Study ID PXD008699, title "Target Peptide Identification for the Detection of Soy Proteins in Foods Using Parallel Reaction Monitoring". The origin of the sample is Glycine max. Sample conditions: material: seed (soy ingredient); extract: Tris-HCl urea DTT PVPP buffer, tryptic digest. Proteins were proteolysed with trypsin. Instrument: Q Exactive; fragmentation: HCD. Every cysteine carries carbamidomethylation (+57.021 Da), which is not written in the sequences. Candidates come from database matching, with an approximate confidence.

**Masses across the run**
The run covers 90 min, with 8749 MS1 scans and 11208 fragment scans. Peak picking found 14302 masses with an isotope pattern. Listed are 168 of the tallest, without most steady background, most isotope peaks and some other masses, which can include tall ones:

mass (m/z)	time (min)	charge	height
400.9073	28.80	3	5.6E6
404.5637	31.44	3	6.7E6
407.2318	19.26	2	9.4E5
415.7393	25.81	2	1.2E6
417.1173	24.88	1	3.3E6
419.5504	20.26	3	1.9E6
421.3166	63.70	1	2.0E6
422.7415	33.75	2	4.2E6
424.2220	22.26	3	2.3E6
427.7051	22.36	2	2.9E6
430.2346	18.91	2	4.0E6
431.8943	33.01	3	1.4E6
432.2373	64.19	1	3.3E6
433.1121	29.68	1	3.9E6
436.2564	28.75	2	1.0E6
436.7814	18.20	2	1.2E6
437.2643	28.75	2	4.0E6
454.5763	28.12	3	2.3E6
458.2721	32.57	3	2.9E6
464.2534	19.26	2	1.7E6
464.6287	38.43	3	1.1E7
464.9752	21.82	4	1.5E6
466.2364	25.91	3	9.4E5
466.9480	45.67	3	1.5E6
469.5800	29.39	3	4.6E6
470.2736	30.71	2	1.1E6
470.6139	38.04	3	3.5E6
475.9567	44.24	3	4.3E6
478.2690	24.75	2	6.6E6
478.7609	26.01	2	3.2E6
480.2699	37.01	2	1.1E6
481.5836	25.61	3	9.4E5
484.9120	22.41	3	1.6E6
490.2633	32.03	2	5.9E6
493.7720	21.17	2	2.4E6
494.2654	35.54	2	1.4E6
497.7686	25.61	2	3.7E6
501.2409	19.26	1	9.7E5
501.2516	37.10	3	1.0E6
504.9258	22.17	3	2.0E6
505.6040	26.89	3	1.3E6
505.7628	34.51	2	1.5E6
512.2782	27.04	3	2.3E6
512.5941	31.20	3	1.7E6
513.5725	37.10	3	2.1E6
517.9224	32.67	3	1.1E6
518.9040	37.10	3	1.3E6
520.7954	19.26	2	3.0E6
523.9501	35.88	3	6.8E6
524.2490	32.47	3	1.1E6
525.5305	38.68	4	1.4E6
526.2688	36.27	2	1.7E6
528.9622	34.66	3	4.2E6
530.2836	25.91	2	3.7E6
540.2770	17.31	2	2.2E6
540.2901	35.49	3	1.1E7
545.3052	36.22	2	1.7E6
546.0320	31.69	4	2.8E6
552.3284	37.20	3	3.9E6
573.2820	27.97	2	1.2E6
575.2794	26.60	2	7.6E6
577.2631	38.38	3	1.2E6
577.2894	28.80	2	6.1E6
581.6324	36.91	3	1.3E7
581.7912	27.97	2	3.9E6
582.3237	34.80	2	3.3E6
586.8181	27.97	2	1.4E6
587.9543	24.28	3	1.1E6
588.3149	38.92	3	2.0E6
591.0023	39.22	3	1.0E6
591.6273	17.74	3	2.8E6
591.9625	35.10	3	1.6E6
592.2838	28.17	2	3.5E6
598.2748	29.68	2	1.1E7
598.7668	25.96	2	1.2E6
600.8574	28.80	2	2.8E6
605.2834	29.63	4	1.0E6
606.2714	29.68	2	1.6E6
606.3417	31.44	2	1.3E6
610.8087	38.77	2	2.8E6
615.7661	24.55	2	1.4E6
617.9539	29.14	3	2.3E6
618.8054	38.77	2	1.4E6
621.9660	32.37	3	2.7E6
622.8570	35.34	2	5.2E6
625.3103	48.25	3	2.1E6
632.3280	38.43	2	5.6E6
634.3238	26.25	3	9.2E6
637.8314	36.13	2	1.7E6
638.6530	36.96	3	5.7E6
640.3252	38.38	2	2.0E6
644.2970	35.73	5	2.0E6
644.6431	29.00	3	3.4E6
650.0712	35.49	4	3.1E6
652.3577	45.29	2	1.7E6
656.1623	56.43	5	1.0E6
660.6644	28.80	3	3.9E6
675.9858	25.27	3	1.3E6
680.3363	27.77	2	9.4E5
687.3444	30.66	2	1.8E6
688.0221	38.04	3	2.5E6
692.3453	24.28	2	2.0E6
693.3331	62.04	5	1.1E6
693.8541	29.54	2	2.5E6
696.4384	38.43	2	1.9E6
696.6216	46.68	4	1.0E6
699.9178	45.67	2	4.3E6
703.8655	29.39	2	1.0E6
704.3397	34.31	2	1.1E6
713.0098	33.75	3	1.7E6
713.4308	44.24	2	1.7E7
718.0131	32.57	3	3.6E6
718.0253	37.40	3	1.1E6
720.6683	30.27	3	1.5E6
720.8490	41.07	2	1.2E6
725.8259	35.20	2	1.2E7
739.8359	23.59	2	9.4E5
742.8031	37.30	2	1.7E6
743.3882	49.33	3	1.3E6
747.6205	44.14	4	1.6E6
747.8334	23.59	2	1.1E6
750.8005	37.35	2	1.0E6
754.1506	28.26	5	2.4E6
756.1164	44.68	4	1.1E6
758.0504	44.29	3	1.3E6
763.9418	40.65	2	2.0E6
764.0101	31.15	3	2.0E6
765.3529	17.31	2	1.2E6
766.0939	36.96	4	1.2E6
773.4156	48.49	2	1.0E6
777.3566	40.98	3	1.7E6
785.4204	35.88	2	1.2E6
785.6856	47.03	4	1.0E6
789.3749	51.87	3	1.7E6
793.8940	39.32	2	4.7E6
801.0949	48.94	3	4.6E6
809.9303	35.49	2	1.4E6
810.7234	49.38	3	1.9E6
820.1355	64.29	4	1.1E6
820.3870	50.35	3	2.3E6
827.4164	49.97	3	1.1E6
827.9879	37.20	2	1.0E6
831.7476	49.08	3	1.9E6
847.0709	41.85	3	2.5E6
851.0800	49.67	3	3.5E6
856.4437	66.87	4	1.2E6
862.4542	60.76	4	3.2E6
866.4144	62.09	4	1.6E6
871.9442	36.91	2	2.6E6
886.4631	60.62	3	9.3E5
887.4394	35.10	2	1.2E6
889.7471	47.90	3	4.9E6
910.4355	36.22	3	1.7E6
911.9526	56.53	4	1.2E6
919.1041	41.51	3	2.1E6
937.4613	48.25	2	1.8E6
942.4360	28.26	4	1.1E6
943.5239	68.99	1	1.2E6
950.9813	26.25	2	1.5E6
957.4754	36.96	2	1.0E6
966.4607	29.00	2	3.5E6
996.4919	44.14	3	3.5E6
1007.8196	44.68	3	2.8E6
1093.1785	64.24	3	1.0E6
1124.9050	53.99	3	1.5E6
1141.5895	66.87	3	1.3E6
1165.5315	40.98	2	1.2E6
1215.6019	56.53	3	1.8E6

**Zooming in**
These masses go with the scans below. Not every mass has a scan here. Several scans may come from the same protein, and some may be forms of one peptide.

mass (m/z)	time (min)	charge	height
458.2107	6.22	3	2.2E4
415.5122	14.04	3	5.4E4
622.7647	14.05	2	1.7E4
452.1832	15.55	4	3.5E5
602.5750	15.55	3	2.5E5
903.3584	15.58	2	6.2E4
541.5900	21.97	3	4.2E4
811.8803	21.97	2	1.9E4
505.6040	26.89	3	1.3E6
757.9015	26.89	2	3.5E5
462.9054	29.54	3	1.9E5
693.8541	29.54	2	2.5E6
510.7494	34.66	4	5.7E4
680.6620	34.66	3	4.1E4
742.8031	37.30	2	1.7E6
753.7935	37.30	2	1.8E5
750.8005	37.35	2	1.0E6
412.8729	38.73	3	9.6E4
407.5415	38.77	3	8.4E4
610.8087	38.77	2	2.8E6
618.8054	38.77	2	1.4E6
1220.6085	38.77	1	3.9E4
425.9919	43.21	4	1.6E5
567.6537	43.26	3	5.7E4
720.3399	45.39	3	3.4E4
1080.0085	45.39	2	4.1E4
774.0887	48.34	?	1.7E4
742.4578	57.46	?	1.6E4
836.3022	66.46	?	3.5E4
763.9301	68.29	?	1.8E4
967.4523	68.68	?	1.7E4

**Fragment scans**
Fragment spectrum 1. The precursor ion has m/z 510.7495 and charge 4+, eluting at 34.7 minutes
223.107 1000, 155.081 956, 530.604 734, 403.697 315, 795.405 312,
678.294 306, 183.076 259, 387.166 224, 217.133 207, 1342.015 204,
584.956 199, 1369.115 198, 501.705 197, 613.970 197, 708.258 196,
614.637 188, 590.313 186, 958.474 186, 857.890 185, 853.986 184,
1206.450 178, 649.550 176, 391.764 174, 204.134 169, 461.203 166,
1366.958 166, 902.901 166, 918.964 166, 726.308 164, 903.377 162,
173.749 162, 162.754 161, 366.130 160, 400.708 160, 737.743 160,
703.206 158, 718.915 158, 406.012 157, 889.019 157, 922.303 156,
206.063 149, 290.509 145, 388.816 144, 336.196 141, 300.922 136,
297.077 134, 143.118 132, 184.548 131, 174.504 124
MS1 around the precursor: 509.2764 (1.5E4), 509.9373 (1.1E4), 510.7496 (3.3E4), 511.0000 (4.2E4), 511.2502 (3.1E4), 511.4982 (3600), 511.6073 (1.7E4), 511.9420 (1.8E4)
Marked peaks:
- y2, 204.134
- y6, 678.294
- y7++, 403.697
- y14++, 795.405
- y14+++, 530.604
- y15+++, 584.956
- y16+++, 613.970
- b2-H2O, 183.076
- internal-SYD, 366.130
Ranking:
* EASYDEIKNAIKEESEGK (90%)
Protein: Glyceraldehyde-3-phosphate dehydrogenase (LOC100781161, I1JXG9)

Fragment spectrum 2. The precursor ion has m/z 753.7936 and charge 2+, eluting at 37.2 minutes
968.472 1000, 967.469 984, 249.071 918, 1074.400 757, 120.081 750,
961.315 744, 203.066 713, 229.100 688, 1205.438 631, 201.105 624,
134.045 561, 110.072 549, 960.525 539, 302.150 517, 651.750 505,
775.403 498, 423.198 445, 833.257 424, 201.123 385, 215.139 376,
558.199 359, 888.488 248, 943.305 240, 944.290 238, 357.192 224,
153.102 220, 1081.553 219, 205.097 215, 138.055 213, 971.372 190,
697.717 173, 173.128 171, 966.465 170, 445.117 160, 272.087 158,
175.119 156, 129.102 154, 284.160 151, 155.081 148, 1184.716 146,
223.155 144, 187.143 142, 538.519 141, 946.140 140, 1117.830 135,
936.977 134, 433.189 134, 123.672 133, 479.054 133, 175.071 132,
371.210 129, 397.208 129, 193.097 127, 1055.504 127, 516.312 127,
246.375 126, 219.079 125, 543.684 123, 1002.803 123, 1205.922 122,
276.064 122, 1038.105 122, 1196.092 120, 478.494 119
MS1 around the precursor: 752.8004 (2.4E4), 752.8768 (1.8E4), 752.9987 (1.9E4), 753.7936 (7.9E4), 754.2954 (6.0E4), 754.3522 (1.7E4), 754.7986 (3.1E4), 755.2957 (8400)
Marked peaks:
- y1, 134.045
- y4, 445.117
- y5, 558.199
- y7, 833.257
- y8, 961.315
- y9, 1074.400
- y10, 1205.438
- b2, 205.097
- b3, 302.150
- b4, 433.189
- y8-H2O, 943.305
- y8-NH3, 944.290
- imm F, 120.081
Ranking:
* FGPMIQCDLSSDD, carrying a sodium ion in place of a proton (+21.982 Da) at an undetermined site (90%)
Protein: 2S seed storage albumin protein (P19594)

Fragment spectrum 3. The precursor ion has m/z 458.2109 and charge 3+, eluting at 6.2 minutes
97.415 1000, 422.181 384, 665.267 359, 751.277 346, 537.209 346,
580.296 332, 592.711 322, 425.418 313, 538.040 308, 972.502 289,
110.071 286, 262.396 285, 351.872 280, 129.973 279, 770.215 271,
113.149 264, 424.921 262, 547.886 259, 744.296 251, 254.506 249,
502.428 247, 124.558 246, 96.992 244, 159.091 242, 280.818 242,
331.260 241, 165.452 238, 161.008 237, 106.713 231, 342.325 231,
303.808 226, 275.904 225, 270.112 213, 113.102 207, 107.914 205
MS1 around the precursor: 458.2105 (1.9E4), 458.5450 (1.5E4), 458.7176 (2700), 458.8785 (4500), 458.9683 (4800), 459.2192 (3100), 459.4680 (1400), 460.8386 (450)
Marked peaks:
- y3, 422.181
- y4, 537.209
- y5, 665.267
- b4, 580.296
- imm H, 110.071
- imm W, 159.091
Ranking:
* KWQHQQDSCR (75%)
Protein: 2S seed storage albumin protein (P19594), if the peptide is right

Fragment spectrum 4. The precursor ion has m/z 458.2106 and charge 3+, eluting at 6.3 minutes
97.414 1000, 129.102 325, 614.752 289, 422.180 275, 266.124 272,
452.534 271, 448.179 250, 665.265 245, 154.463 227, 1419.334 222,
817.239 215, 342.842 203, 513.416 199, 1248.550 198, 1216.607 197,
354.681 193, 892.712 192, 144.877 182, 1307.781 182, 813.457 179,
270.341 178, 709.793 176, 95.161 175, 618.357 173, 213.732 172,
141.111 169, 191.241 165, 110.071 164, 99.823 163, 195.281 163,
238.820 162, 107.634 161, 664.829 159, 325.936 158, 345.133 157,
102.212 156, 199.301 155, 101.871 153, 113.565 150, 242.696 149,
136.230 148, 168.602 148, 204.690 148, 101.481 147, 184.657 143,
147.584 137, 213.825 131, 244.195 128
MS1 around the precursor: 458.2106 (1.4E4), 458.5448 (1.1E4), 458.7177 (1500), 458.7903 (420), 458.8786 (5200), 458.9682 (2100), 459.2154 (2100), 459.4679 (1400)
Marked peaks:
- y3, 422.180
- y5, 665.265
- b5++, 354.681
- parent-NH3+++, 452.534
- imm H, 110.071
Ranking:
* KWQHQQDSCR (30%)
Protein: 2S seed storage albumin protein (P19594), if the peptide is right

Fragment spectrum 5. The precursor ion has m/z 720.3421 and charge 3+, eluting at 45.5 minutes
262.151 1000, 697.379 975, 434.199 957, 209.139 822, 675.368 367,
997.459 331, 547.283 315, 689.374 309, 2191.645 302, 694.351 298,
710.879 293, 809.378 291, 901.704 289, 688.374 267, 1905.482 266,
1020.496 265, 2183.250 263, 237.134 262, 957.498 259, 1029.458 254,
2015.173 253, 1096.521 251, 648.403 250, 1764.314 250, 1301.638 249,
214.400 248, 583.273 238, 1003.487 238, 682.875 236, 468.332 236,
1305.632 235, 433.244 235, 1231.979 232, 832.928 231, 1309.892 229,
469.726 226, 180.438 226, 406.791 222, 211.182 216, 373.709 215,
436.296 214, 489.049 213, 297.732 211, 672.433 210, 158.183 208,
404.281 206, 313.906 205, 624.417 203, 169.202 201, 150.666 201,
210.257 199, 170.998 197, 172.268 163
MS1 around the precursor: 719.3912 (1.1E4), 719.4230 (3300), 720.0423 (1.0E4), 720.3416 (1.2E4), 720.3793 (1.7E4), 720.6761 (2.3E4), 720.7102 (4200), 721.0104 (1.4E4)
Marked peaks:
- y2, 262.151
- y4, 434.199
- y5, 547.283
- y6, 694.351
- y7, 809.378
- y9, 997.459
- y10, 1096.521
Ranking:
* GILGYTEDDVVSTDFIGDSR (90%)
Protein: a variant or close relative of Glyceraldehyde-3-phosphate dehydrogenase (LOC100781161, I1JXG9)

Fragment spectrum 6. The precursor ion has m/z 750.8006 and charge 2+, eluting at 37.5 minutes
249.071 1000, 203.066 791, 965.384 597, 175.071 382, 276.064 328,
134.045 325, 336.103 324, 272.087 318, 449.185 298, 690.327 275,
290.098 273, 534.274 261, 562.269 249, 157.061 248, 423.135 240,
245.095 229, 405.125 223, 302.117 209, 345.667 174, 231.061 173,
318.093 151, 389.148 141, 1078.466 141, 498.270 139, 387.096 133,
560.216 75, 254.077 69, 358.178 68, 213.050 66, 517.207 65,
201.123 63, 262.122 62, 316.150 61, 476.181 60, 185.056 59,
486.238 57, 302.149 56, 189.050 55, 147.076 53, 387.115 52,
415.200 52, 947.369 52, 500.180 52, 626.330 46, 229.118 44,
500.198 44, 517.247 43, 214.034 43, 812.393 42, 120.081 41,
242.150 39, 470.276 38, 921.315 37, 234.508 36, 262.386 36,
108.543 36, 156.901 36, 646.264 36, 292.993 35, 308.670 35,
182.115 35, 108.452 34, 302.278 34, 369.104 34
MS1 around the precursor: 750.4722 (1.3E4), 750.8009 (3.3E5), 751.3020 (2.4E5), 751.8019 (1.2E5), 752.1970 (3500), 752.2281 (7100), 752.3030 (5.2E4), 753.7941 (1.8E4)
Marked peaks:
- y1, 134.045
- y2, 249.071
- y3, 336.103
- y4, 423.135
- b3, 302.149
- b4, 449.185
- b5, 562.269
- b6, 690.327
- b8, 965.384
- b9, 1078.466
- y2-H2O, 231.061
- y3-H2O, 318.093
- y4-H2O, 405.125
- y8-H2O, 921.315
- b5-CH4SO, 498.270
- b6-CH4SO, 626.330
- b8-H2O, 947.369
- a5, 534.274
- internal-SS-CO, 147.076
- internal-SS-H2O, 157.061
- internal-SS, 175.071
- internal-SD-H2O, 185.056
- internal-LS, 201.123
- internal-SD, 203.066
- internal-DL, 229.118
- internal-IQ, 242.150
- internal-PM[Oxidation], 245.095
- internal-SSD-H2O, 272.087
- internal-CD, 276.064
- internal-SSD, 290.098
- internal-GPM[Oxidation], 302.117
- internal-DLS, 316.150
- internal-PM[Oxidation]I, 358.178
- internal-CDL, 389.148
- internal-GPM[Oxidation]I, 415.200
- internal-CDLS, 476.181
- internal-PM[Oxidation]IQ, 486.238
- internal-IQCD, 517.207
- internal-PM[Oxidation]IQC, 646.264
- imm F, 120.081
Ranking:
* FGPM[Oxidation]IQCDLSSDD (99%)
Protein: 2S seed storage albumin protein (P19594)

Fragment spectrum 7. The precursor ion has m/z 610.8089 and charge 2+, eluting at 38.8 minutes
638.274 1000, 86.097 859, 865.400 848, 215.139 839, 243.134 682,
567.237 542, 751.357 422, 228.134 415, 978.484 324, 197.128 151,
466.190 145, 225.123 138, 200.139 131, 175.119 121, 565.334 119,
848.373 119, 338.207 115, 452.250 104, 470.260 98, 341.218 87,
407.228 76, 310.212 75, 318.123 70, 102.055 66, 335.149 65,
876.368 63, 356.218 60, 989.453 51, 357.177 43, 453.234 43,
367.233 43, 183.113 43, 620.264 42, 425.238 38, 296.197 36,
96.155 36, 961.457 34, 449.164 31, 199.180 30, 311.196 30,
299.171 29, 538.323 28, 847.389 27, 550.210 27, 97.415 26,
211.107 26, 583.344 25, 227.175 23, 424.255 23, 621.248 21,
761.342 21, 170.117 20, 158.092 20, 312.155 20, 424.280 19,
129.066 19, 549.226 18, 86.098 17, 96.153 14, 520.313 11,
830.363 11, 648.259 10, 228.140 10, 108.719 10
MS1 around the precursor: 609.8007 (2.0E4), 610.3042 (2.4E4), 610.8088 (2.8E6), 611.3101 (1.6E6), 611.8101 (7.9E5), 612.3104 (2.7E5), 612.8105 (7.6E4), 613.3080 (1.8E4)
Marked peaks:
- y1, 175.119
- y2, 335.149
- y3, 466.190
- y4, 567.237
- y5, 638.274
- y6, 751.357
- y7, 865.400
- y8, 978.484
- b2, 243.134
- b3, 356.218
- b4, 470.260
- b5, 583.344
- y1-NH3, 158.092
- y2-NH3, 318.123
- y3-NH3, 449.164
- y4-H2O, 549.226
- y4-NH3, 550.210
- y5-H2O, 620.264
- y5-NH3, 621.248
- y7-H2O, 847.389
- y7-NH3, 848.373
- y8-NH3, 961.457
- b2-H2O, 225.123
- b3-H2O, 338.207
- b4-H2O, 452.250
- b4-NH3, 453.234
- b5-H2O, 565.334
- a1, 102.055
- a2, 215.139
- internal-LI-CO, 199.180
- internal-IN-CO, 200.139
- internal-LI, 227.175
- internal-IN, 228.134
- internal-NLA, 299.171
- internal-LIN, 341.218
- imm L/I, 86.097
Ranking:
* ELINLATMCR (99%)
Protein: 2S seed storage albumin protein (P19594)

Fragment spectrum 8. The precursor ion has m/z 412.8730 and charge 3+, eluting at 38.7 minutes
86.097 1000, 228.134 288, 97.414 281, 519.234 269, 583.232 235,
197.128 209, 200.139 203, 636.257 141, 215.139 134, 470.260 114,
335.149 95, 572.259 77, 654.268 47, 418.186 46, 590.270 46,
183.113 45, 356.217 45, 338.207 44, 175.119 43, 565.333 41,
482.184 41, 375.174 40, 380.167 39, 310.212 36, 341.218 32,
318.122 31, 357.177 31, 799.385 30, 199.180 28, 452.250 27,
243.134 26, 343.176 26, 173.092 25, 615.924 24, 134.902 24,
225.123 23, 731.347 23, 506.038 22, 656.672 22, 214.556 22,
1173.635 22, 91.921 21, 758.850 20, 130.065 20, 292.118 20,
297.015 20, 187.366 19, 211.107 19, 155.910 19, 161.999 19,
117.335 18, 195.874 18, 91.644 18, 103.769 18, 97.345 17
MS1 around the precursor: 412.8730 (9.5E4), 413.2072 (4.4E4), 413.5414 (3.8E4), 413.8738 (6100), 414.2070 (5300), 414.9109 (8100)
Relative to scan 7, the neutral mass is about 15.99 Da heavier. The peaks in common include that scan's b2, b3, b4, y1 and y2. Shifted by that mass: that scan's y3 to 482.184, y4 to 583.232, y5 to 654.268.
Marked peaks:
- y1, 175.119
- y2, 335.149
- y3, 482.184
- y4, 583.232
- y4++, 292.118
- y5, 654.268
- b2, 243.134
- b3, 356.217
- b4, 470.260
- y2-NH3, 318.122
- y3-CH4SO, 418.186
- y4-CH4SO, 519.234
- y5-CH4SO, 590.270
- y5-H2O, 636.257
- y6-H2O++, 375.174
- b2-H2O, 225.123
- b3-H2O, 338.207
- b4-H2O, 452.250
- b5-H2O, 565.333
- a2, 215.139
- internal-AT, 173.092
- internal-IN-CO, 200.139
- internal-IN, 228.134
- internal-LIN, 341.218
- imm L/I, 86.097
Ranking:
* ELINLATM[Oxidation]CR (99%)
Protein: 2S seed storage albumin protein (P19594)

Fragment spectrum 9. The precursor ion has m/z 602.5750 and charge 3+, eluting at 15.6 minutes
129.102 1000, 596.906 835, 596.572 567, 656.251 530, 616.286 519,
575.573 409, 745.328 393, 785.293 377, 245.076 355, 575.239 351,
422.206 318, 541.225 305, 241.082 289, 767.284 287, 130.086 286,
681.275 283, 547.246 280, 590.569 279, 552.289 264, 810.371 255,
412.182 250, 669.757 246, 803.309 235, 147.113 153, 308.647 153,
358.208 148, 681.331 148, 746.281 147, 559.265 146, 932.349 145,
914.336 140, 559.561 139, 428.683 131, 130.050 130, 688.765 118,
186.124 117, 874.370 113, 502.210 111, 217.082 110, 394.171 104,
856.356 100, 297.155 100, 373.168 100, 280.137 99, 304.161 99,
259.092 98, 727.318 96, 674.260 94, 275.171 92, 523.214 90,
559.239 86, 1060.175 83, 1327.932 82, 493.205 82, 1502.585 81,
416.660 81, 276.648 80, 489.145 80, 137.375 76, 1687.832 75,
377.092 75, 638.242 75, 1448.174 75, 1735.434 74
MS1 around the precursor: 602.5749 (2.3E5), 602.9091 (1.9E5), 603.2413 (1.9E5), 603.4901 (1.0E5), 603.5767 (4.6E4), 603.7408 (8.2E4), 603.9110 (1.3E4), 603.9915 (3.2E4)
Marked peaks:
- y1, 147.113
- y2, 275.171
- y3, 422.206
- y4, 559.265
- y4++, 280.137
- y5, 616.286
- y5++, 308.647
- y6, 745.328
- y6++, 373.168
- y7, 874.370
- y8++, 502.210
- y11++, 688.765
- y12++, 746.281
- y14+++, 559.561
- b5, 559.239
- b6, 674.260
- b7, 803.309
- b8, 932.349
- y1-H2O, 129.102
- y1-NH3, 130.086
- y3-CH4SO, 358.208
- y5-CH4SO, 552.289
- y5-CH4SO++, 276.648
- y6-CH4SO, 681.331
- y6-H2O, 727.318
- y7-CH4SO, 810.371
- y7-H2O, 856.356
- y7-H2O++, 428.683
- y8-H2O++, 493.205
- b3-H2O, 297.155
- b4-H2O, 412.182
- b5-H2O, 541.225
- b6-H2O, 656.251
- b7-H2O, 785.293
- b8-H2O, 914.336
- parent-H2O+++, 596.572
- internal-GK, 186.124
- internal-DE-CO, 217.082
- internal-EE-H2O, 241.082
- internal-DE, 245.076
- internal-EE, 259.092
- internal-DEDE, 489.145
- parent-H2O+++ isotope, 596.906
Ranking:
* EGKDEDEEEEGHM[Oxidation]QK (99%)
Protein: 2S seed storage albumin protein (P19594)

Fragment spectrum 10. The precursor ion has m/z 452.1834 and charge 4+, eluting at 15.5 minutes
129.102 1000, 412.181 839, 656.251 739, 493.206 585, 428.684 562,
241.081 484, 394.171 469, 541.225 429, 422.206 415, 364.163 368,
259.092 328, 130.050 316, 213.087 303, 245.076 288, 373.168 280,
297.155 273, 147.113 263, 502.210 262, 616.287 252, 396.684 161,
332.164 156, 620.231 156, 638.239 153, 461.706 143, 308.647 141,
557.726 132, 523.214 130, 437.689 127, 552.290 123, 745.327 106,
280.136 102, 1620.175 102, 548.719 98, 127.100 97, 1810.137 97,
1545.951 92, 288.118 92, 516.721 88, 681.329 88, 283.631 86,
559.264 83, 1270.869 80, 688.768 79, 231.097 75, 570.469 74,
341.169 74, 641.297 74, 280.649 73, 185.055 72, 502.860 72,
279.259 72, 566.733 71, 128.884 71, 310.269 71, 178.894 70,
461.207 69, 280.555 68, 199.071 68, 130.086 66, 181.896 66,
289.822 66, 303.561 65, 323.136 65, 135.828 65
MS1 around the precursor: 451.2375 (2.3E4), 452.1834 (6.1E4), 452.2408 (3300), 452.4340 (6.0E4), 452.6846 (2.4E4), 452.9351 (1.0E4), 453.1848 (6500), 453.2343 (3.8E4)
The same neutral mass as scan 9, in a different charge state and at about the same time. Shared peaks include scan 9's y4, y4++, y5, y5++, y6, y6++, y8++ and y11++.
Marked peaks:
- y1, 147.113
- y3, 422.206
- y4, 559.264
- y4++, 280.136
- y5, 616.287
- y5++, 308.647
- y6, 745.327
- y6++, 373.168
- y7++, 437.689
- y8++, 502.210
- y9++, 566.733
- y11++, 688.768
- y1-H2O, 129.102
- y1-NH3, 130.086
- y5-CH4SO, 552.290
- y6-CH4SO, 681.329
- y6-CH4SO++, 341.169
- y6-H2O++, 364.163
- y7-H2O++, 428.684
- y8-H2O++, 493.206
- y9-H2O++, 557.726
- b3-H2O, 297.155
- b4-H2O, 412.181
- b5-H2O, 541.225
- b6-H2O, 656.251
- internal-EE-CO, 231.097
- internal-EE-H2O, 241.081
- internal-DE, 245.076
- internal-EE, 259.092
Ranking:
* EGKDEDEEEEGHM[Oxidation]QK (99%)
Protein: 2S seed storage albumin protein (P19594)

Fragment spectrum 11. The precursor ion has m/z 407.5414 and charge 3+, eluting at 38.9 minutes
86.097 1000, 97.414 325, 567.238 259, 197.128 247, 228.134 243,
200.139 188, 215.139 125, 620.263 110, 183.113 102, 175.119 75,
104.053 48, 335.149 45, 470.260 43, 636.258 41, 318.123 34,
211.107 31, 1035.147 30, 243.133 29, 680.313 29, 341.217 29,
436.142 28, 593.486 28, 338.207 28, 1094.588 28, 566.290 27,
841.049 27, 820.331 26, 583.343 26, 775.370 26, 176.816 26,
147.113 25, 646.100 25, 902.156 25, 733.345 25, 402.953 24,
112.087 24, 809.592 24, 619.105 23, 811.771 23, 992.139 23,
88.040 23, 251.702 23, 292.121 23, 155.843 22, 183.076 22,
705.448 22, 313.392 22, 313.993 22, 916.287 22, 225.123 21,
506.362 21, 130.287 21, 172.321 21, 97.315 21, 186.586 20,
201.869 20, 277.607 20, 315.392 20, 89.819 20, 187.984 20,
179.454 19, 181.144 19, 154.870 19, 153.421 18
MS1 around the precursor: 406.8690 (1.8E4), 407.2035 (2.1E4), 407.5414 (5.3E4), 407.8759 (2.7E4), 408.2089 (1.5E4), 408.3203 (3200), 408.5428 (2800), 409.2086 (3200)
The same neutral mass as scan 7, in a different charge state and at about the same time. Recurring here: that scan's b2, b4, b5, y1, y2 and y4.
Marked peaks:
- y1, 175.119
- y2, 335.149
- y4, 567.238
- b2, 243.133
- b4, 470.260
- b5, 583.343
- y2-NH3, 318.123
- y5-H2O, 620.263
- y6-H2O, 733.345
- b2-H2O, 225.123
- b3-H2O, 338.207
- a2, 215.139
- internal-IN-CO, 200.139
- internal-IN, 228.134
- internal-LIN, 341.217
- imm L/I, 86.097
- imm M, 104.053
- imm R-NH3, 112.087
Ranking:
* ELINLATMCR (99%)
Protein: 2S seed storage albumin protein (P19594)

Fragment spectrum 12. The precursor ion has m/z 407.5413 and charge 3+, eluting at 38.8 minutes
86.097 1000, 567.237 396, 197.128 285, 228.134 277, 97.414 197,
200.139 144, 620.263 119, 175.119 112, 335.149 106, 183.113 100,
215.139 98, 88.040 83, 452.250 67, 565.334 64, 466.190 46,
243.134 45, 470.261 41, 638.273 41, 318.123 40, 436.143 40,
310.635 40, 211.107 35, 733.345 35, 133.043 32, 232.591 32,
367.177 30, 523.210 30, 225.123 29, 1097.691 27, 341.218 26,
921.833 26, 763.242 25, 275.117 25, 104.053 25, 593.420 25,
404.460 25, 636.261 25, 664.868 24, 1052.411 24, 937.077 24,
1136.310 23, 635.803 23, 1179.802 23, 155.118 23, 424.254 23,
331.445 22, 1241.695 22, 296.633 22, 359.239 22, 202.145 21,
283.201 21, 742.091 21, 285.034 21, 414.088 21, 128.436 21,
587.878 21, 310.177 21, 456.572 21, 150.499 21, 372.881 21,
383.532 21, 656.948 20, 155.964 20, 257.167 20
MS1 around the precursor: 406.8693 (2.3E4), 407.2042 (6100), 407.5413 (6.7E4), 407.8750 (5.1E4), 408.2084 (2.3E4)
The same precursor as scan 11 and at about the same time. Recurring here: scan 11's b2, b4, y1, y2 and y4.
Marked peaks:
- y1, 175.119
- y2, 335.149
- y3, 466.190
- y4, 567.237
- y5, 638.273
- b2, 243.134
- b4, 470.261
- y2-NH3, 318.123
- y4-H2O++, 275.117
- y5-H2O, 620.263
- y5-H2O++, 310.635
- y6-H2O, 733.345
- y6-H2O++, 367.177
- b2-H2O, 225.123
- b4-H2O, 452.250
- b5-H2O, 565.334
- a2, 215.139
- internal-IN-CO, 200.139
- internal-IN, 228.134
- internal-LIN, 341.218
- imm L/I, 86.097
- imm M, 104.053
- imm C(cam), 133.043
Ranking:
* ELINLATMCR (99%)
Protein: 2S seed storage albumin protein (P19594)

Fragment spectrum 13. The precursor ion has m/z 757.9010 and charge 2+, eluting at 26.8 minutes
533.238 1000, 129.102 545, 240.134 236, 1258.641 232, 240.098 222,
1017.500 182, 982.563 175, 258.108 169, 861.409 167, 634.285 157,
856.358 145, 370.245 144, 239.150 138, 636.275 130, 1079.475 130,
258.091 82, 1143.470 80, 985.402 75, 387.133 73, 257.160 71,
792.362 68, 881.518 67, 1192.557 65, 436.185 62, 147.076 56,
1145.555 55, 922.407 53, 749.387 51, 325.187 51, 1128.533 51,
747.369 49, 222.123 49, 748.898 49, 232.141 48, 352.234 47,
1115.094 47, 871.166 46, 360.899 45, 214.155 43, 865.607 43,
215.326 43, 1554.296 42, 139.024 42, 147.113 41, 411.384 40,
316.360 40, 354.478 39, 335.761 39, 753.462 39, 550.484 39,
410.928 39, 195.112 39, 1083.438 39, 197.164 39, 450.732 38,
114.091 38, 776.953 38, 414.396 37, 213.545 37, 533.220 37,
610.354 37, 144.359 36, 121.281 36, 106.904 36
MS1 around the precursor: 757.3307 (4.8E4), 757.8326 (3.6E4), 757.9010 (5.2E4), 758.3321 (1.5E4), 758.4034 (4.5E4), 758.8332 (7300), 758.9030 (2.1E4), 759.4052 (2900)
Marked peaks:
- y1, 147.113
- y3, 436.185
- y4, 533.238
- y5, 634.285
- y6, 747.369
- y7, 861.409
- y9, 1017.500
- y10, 1145.555
- y11, 1258.641
- b2, 257.160
- b3, 370.245
- b8, 881.518
- b9, 982.563
- y1-H2O, 129.102
- y10-NH3, 1128.533
- b2-H2O, 239.150
- b2-NH3, 240.134
- b3-H2O, 352.234
- parent-H2O++, 748.898
- parent-NH3++, 749.387
- internal-PC, 258.091
- internal-PCE, 387.133
Ranking:
* KQLQGVNLTPCEK (99%)
Protein: 2S seed storage albumin protein (P19594)

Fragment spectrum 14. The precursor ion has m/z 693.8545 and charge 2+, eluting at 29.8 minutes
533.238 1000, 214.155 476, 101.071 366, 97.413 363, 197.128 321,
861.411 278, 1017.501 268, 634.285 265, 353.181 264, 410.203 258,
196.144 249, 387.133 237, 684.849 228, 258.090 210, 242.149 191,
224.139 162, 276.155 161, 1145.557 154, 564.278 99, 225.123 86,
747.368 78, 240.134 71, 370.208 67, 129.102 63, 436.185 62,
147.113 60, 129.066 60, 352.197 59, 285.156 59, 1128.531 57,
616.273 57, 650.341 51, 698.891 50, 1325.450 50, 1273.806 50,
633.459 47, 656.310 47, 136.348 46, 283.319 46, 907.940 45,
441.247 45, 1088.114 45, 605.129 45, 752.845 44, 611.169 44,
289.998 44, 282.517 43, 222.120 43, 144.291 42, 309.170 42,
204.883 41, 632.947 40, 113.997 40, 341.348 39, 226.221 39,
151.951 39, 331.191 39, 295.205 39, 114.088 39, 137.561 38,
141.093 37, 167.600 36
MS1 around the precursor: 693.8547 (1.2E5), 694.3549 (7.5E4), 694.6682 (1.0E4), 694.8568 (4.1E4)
Against scan 13, the neutral mass is about 128.09 Da lighter. Shared peaks include that scan's y1, y3, y4, y5, y6, y7, y9 and y10. Shifted by that mass: that scan's b3 to 242.149 (b2 here).
Marked peaks:
- y1, 147.113
- y2, 276.155
- y3, 436.185
- y4, 533.238
- y5, 634.285
- y6, 747.368
- y7, 861.411
- y9, 1017.501
- y10, 1145.557
- b2, 242.149
- b3, 370.208
- y1-H2O, 129.102
- y5-H2O, 616.273
- y10-NH3, 1128.531
- y10-H2O++, 564.278
- b2-H2O, 224.139
- b2-NH3, 225.123
- b3-H2O, 352.197
- b3-NH3, 353.181
- b4-NH3, 410.203
- a1, 101.071
- a2, 214.155
- parent-H2O++, 684.849
- internal-PC, 258.090
- internal-QGV, 285.156
- internal-PCE, 387.133
Ranking:
* QLQGVNLTPCEK (99%)
Protein: 2S seed storage albumin protein (P19594)

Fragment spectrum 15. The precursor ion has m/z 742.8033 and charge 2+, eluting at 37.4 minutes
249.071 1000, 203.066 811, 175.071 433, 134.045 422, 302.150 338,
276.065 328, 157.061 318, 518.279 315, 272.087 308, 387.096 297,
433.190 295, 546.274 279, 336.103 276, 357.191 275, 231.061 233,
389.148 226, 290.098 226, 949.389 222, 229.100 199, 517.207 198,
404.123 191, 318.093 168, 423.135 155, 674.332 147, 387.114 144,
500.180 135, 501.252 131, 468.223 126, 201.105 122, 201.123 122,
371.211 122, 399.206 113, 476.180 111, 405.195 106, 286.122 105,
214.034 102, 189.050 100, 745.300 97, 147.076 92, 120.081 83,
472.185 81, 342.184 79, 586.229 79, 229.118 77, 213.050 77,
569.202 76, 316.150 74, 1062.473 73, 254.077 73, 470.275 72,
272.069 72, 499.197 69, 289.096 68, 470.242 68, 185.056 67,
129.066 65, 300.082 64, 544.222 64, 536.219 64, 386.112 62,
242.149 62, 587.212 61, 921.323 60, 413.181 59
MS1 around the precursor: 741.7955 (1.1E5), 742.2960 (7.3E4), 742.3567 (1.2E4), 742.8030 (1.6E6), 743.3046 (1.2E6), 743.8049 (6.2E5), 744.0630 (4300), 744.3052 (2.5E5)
Compared with scan 6, the neutral mass is about 15.99 Da lighter. Recurring here: that scan's b3, y1, y2, y3 and y4. Moved by the same mass: scan 6's b4 to 433.190, b5 to 546.274, b6 to 674.332, b8 to 949.389, b9 to 1062.473.
Marked peaks:
- y1, 134.045
- y2, 249.071
- y3, 336.103
- y4, 423.135
- y5, 536.219
- b3, 302.150
- b4, 433.190
- b5, 546.274
- b6, 674.332
- b8, 949.389
- b9, 1062.473
- y2-H2O, 231.061
- y3-H2O, 318.093
- y8-H2O, 921.323
- a4, 405.195
- a5, 518.279
- internal-SSD-H2O, 272.087
- internal-GPM, 286.122
- internal-SSD, 290.098
- internal-DLS, 316.150
- internal-PMI, 342.184
- internal-CDL, 389.148
- internal-GPMI, 399.206
- internal-QCD, 404.123
- internal-PMIQ, 470.242
- internal-CDLS, 476.180
- internal-IQCD, 517.207
- internal-PMIQCD, 745.300
- imm F, 120.081
Ranking:
* FGPMIQCDLSSDD (99%)
Protein: 2S seed storage albumin protein (P19594)

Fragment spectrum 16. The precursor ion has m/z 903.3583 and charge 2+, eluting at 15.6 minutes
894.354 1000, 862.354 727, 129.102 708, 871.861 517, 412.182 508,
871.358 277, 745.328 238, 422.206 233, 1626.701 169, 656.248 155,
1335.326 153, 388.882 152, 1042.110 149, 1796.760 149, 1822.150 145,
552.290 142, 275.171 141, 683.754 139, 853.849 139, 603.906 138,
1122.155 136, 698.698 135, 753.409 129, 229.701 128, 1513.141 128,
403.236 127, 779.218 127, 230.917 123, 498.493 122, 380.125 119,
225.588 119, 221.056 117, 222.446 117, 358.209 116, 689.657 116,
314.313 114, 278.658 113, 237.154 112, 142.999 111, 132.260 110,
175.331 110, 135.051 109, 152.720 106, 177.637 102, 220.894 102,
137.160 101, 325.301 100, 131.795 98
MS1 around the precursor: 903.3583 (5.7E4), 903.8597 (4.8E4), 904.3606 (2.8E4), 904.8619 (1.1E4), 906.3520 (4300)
The same neutral mass as scan 9, at another charge and at about the same time. The peaks in common include that scan's y2, y3 and y6.
Marked peaks:
- y2, 275.171
- y3, 422.206
- y6, 745.328
- y1-H2O, 129.102
- y3-CH4SO, 358.209
- y5-CH4SO, 552.290
- b4-H2O, 412.182
- b6-H2O, 656.248
- b12-H2O++, 683.754
- parent-CH4SO++, 871.358
- parent-H2O++, 894.354
- parent-CH4SO++ isotope, 871.861
Ranking:
* EGKDEDEEEEGHM[Oxidation]QK (60%)
Protein: 2S seed storage albumin protein (P19594), if the peptide is right

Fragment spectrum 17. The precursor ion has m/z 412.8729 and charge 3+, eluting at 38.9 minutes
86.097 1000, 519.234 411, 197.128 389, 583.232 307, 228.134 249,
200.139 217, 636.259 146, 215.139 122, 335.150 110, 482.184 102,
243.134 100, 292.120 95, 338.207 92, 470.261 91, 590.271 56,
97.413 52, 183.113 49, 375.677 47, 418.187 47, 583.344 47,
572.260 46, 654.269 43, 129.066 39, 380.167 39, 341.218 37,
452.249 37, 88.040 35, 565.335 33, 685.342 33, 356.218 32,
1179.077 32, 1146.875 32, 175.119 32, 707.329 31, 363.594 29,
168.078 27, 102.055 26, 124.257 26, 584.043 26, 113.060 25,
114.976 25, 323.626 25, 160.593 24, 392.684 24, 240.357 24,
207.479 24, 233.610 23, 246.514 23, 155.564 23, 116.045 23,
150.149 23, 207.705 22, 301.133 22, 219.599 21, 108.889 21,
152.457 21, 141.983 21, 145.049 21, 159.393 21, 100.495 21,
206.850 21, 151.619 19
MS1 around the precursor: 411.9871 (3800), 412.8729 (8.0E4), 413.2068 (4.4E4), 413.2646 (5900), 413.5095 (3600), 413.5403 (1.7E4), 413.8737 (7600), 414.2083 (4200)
Same precursor as scan 8 and at about the same time. Recurring here: scan 8's b3, b4, y1, y2, y3, y4, y4++ and y5.
Marked peaks:
- y1, 175.119
- y2, 335.150
- y2++, 168.078
- y3, 482.184
- y4, 583.232
- y4++, 292.120
- y5, 654.269
- b2, 243.134
- b3, 356.218
- b4, 470.261
- b5, 583.344
- y3-CH4SO, 418.187
- y4-CH4SO, 519.234
- y5-CH4SO, 590.271
- y5-H2O, 636.259
- b3-H2O, 338.207
- b4-H2O, 452.249
- b5-H2O, 565.335
- a1, 102.055
- a2, 215.139
- internal-IN-CO, 200.139
- internal-IN, 228.134
- internal-LIN, 341.218
- imm L/I, 86.097
Ranking:
* ELINLATM[Oxidation]CR (99%)
Protein: 2S seed storage albumin protein (P19594)

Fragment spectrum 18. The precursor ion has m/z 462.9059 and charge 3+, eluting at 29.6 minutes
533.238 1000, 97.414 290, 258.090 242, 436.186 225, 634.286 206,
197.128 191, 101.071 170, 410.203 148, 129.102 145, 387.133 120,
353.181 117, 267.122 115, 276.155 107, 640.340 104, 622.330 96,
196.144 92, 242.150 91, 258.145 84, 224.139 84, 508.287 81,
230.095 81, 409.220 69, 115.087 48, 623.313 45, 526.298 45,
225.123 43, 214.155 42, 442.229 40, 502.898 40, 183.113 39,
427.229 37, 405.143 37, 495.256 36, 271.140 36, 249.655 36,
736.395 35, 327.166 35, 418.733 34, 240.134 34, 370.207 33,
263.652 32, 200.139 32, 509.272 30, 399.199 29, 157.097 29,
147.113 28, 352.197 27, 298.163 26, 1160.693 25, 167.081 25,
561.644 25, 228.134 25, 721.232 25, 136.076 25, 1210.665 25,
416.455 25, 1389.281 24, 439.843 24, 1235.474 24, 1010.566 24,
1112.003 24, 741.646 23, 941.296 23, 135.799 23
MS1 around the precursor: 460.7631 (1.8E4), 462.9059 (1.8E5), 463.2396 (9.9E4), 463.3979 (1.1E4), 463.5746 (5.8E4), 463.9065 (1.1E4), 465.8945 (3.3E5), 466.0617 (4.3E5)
The same neutral mass as scan 14, at another charge and at about the same time. Shared peaks include that scan's b2, b3, y1, y2, y3, y4 and y5.
Marked peaks:
- y1, 147.113
- y2, 276.155
- y3, 436.186
- y4, 533.238
- y4++, 267.122
- y5, 634.286
- b2, 242.150
- b3, 370.207
- b4, 427.229
- b5, 526.298
- b6, 640.340
- y1-H2O, 129.102
- y2-H2O, 258.145
- b2-H2O, 224.139
- b2-NH3, 225.123
- b3-H2O, 352.197
- b3-NH3, 353.181
- b4-H2O, 409.220
- b4-NH3, 410.203
- b5-H2O, 508.287
- b5-NH3, 509.272
- b6-H2O, 622.330
- b6-NH3, 623.313
- b7-NH3, 736.395
- a1, 101.071
- a2, 214.155
- internal-GV, 157.097
- internal-NL-CO, 200.139
- internal-NL, 228.134
- internal-PC-CO, 230.095
- internal-PC, 258.090
- internal-GVN, 271.140
- internal-PCE, 387.133
- internal-QGVN, 399.199
Ranking:
* QLQGVNLTPCEK (99%)
Protein: 2S seed storage albumin protein (P19594)

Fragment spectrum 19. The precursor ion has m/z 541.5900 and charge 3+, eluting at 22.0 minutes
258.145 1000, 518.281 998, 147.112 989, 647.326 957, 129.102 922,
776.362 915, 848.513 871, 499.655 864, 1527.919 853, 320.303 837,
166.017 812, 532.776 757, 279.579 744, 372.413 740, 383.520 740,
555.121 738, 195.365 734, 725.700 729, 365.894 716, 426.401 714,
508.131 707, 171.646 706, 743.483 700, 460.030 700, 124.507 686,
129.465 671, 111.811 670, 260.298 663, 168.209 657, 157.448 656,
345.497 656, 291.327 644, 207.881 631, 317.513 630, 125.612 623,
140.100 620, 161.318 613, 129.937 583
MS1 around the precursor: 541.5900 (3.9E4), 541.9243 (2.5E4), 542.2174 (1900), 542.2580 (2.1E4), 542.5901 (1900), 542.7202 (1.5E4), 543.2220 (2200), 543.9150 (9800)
Marked peaks:
- y1, 147.112
- y4, 518.281
- y5, 647.326
- y6, 776.362
- y1-H2O, 129.102
- y2-H2O, 258.145
Ranking:
* KIM[Oxidation]ENQSEELEEK (90%)
Protein: 2S seed storage albumin protein (P19594)

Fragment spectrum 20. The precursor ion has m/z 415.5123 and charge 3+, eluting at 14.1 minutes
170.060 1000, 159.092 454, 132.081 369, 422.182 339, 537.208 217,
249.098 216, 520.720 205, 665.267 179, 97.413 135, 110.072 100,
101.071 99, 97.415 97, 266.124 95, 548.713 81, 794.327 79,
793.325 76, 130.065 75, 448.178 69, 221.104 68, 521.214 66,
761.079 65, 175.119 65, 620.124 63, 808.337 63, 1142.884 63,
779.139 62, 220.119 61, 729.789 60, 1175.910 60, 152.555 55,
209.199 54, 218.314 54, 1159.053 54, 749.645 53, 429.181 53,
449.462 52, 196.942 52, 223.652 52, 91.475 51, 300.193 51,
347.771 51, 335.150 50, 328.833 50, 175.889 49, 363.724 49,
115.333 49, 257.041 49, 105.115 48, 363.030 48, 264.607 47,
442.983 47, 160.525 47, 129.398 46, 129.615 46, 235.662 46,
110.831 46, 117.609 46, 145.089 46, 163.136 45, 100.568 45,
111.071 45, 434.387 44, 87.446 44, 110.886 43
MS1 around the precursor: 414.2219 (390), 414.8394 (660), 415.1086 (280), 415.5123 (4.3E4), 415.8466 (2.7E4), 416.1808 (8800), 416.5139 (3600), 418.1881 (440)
Marked peaks:
- y1, 175.119
- y2, 335.150
- y3, 422.182
- y4, 537.208
- y5, 665.267
- y6, 793.325
- y8-H2O++, 520.720
- y8-NH3++, 521.214
- imm Q, 101.071
- imm H, 110.072
- imm W, 159.092
Ranking:
* WQHQQDSCR (99%)
Protein: 2S seed storage albumin protein (P19594)

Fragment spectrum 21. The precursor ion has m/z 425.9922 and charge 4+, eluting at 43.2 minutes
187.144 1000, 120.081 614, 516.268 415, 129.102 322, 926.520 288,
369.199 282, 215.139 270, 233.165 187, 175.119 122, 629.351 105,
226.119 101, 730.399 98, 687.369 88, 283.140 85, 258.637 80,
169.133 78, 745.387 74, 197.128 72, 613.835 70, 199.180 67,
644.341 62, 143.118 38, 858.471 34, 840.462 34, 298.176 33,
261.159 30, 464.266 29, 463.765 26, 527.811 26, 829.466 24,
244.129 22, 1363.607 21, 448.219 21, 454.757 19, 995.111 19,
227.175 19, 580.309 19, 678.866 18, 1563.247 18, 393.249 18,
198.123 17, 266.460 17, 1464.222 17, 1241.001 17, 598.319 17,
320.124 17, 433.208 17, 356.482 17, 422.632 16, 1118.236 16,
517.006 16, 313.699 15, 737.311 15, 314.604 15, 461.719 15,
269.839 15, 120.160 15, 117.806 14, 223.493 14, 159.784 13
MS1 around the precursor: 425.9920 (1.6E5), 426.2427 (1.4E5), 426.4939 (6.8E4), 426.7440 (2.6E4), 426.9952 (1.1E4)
Marked peaks:
- y1, 175.119
- y3, 369.199
- y4, 516.268
- y4++, 258.637
- y5, 629.351
- y6, 730.399
- y7, 829.466
- y8, 926.520
- y8++, 463.765
- y9++, 527.811
- y11++, 613.835
- y12++, 687.369
- b2, 215.139
- y8-H2O++, 454.757
- b2-H2O, 197.128
- a2, 187.144
- internal-LL-CO, 199.180
- internal-LL, 227.175
- internal-LF-CO, 233.165
- internal-DK, 244.129
- internal-LF, 261.159
- internal-PVT, 298.176
- internal-FGD, 320.124
- internal-LFGD, 433.208
- internal-FGDK, 448.219
- imm F, 120.081
- y8++ isotope, 464.266
Ranking:
* TLLFGDKPVTIFGHR (99%)
Protein: a variant or close relative of Glyceraldehyde-3-phosphate dehydrogenase (LOC100781161, I1JXG9)

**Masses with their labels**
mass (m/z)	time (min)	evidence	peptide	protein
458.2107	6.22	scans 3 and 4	KWQHQQDSCR (uncertain)	2S seed storage albumin protein (P19594), if the peptide is right
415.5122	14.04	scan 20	WQHQQDSCR	2S seed storage albumin protein (P19594)
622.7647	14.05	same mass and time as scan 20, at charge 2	WQHQQDSCR	2S seed storage albumin protein (P19594)
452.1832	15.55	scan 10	EGKDEDEEEEGHM[Oxidation]QK	2S seed storage albumin protein (P19594)
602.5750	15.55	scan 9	EGKDEDEEEEGHM[Oxidation]QK	2S seed storage albumin protein (P19594)
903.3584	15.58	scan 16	EGKDEDEEEEGHM[Oxidation]QK (uncertain)	2S seed storage albumin protein (P19594), if the peptide is right
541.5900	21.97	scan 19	KIM[Oxidation]ENQSEELEEK	2S seed storage albumin protein (P19594)
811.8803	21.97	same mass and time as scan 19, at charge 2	KIM[Oxidation]ENQSEELEEK	2S seed storage albumin protein (P19594)
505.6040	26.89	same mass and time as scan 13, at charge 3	KQLQGVNLTPCEK	2S seed storage albumin protein (P19594)
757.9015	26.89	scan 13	KQLQGVNLTPCEK	2S seed storage albumin protein (P19594)
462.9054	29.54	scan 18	QLQGVNLTPCEK	2S seed storage albumin protein (P19594)
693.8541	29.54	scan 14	QLQGVNLTPCEK	2S seed storage albumin protein (P19594)
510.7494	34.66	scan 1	EASYDEIKNAIKEESEGK	Glyceraldehyde-3-phosphate dehydrogenase (I1JXG9)
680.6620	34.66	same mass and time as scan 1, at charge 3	EASYDEIKNAIKEESEGK	Glyceraldehyde-3-phosphate dehydrogenase (I1JXG9)
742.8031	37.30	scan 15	FGPMIQCDLSSDD	2S seed storage albumin protein (P19594)
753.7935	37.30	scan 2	FGPMIQCDLSSDD, carrying a sodium ion in place of a proton (+21.982 Da) at an undetermined site	2S seed storage albumin protein (P19594)
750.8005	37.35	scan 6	FGPM[Oxidation]IQCDLSSDD	2S seed storage albumin protein (P19594)
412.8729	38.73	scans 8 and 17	ELINLATM[Oxidation]CR	2S seed storage albumin protein (P19594)
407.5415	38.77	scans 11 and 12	ELINLATMCR	2S seed storage albumin protein (P19594)
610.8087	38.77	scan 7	ELINLATMCR	2S seed storage albumin protein (P19594)
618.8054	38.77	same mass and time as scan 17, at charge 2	ELINLATM[Oxidation]CR	2S seed storage albumin protein (P19594)
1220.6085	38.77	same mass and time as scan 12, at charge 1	ELINLATMCR	2S seed storage albumin protein (P19594)
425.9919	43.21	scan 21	TLLFGDKPVTIFGHR	a variant or close relative of Glyceraldehyde-3-phosphate dehydrogenase (I1JXG9)
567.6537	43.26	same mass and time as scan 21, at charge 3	TLLFGDKPVTIFGHR	a variant or close relative of Glyceraldehyde-3-phosphate dehydrogenase (I1JXG9)
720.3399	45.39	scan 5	GILGYTEDDVVSTDFIGDSR	a variant or close relative of Glyceraldehyde-3-phosphate dehydrogenase (I1JXG9)
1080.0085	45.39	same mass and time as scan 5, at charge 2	GILGYTEDDVVSTDFIGDSR	a variant or close relative of Glyceraldehyde-3-phosphate dehydrogenase (I1JXG9)
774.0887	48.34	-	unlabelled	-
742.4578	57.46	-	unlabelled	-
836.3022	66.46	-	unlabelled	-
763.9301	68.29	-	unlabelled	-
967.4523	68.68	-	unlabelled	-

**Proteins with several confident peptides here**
- Scans 1, 5 and 21: 3 peptides of Glyceraldehyde-3-phosphate dehydrogenase (LOC100781161, I1JXG9) or of its close relatives.
- Scans 2, 6, 7, 8, 9, 10, 11, 12, 13, 14, 15, 17, 18, 19 and 20: 7 peptides of 2S seed storage albumin protein (P19594). These scans cover residues 24-45, 82-96, 116-128 and 136-158 of its 158 residues. Scans 3, 4 and 16 may belong here too.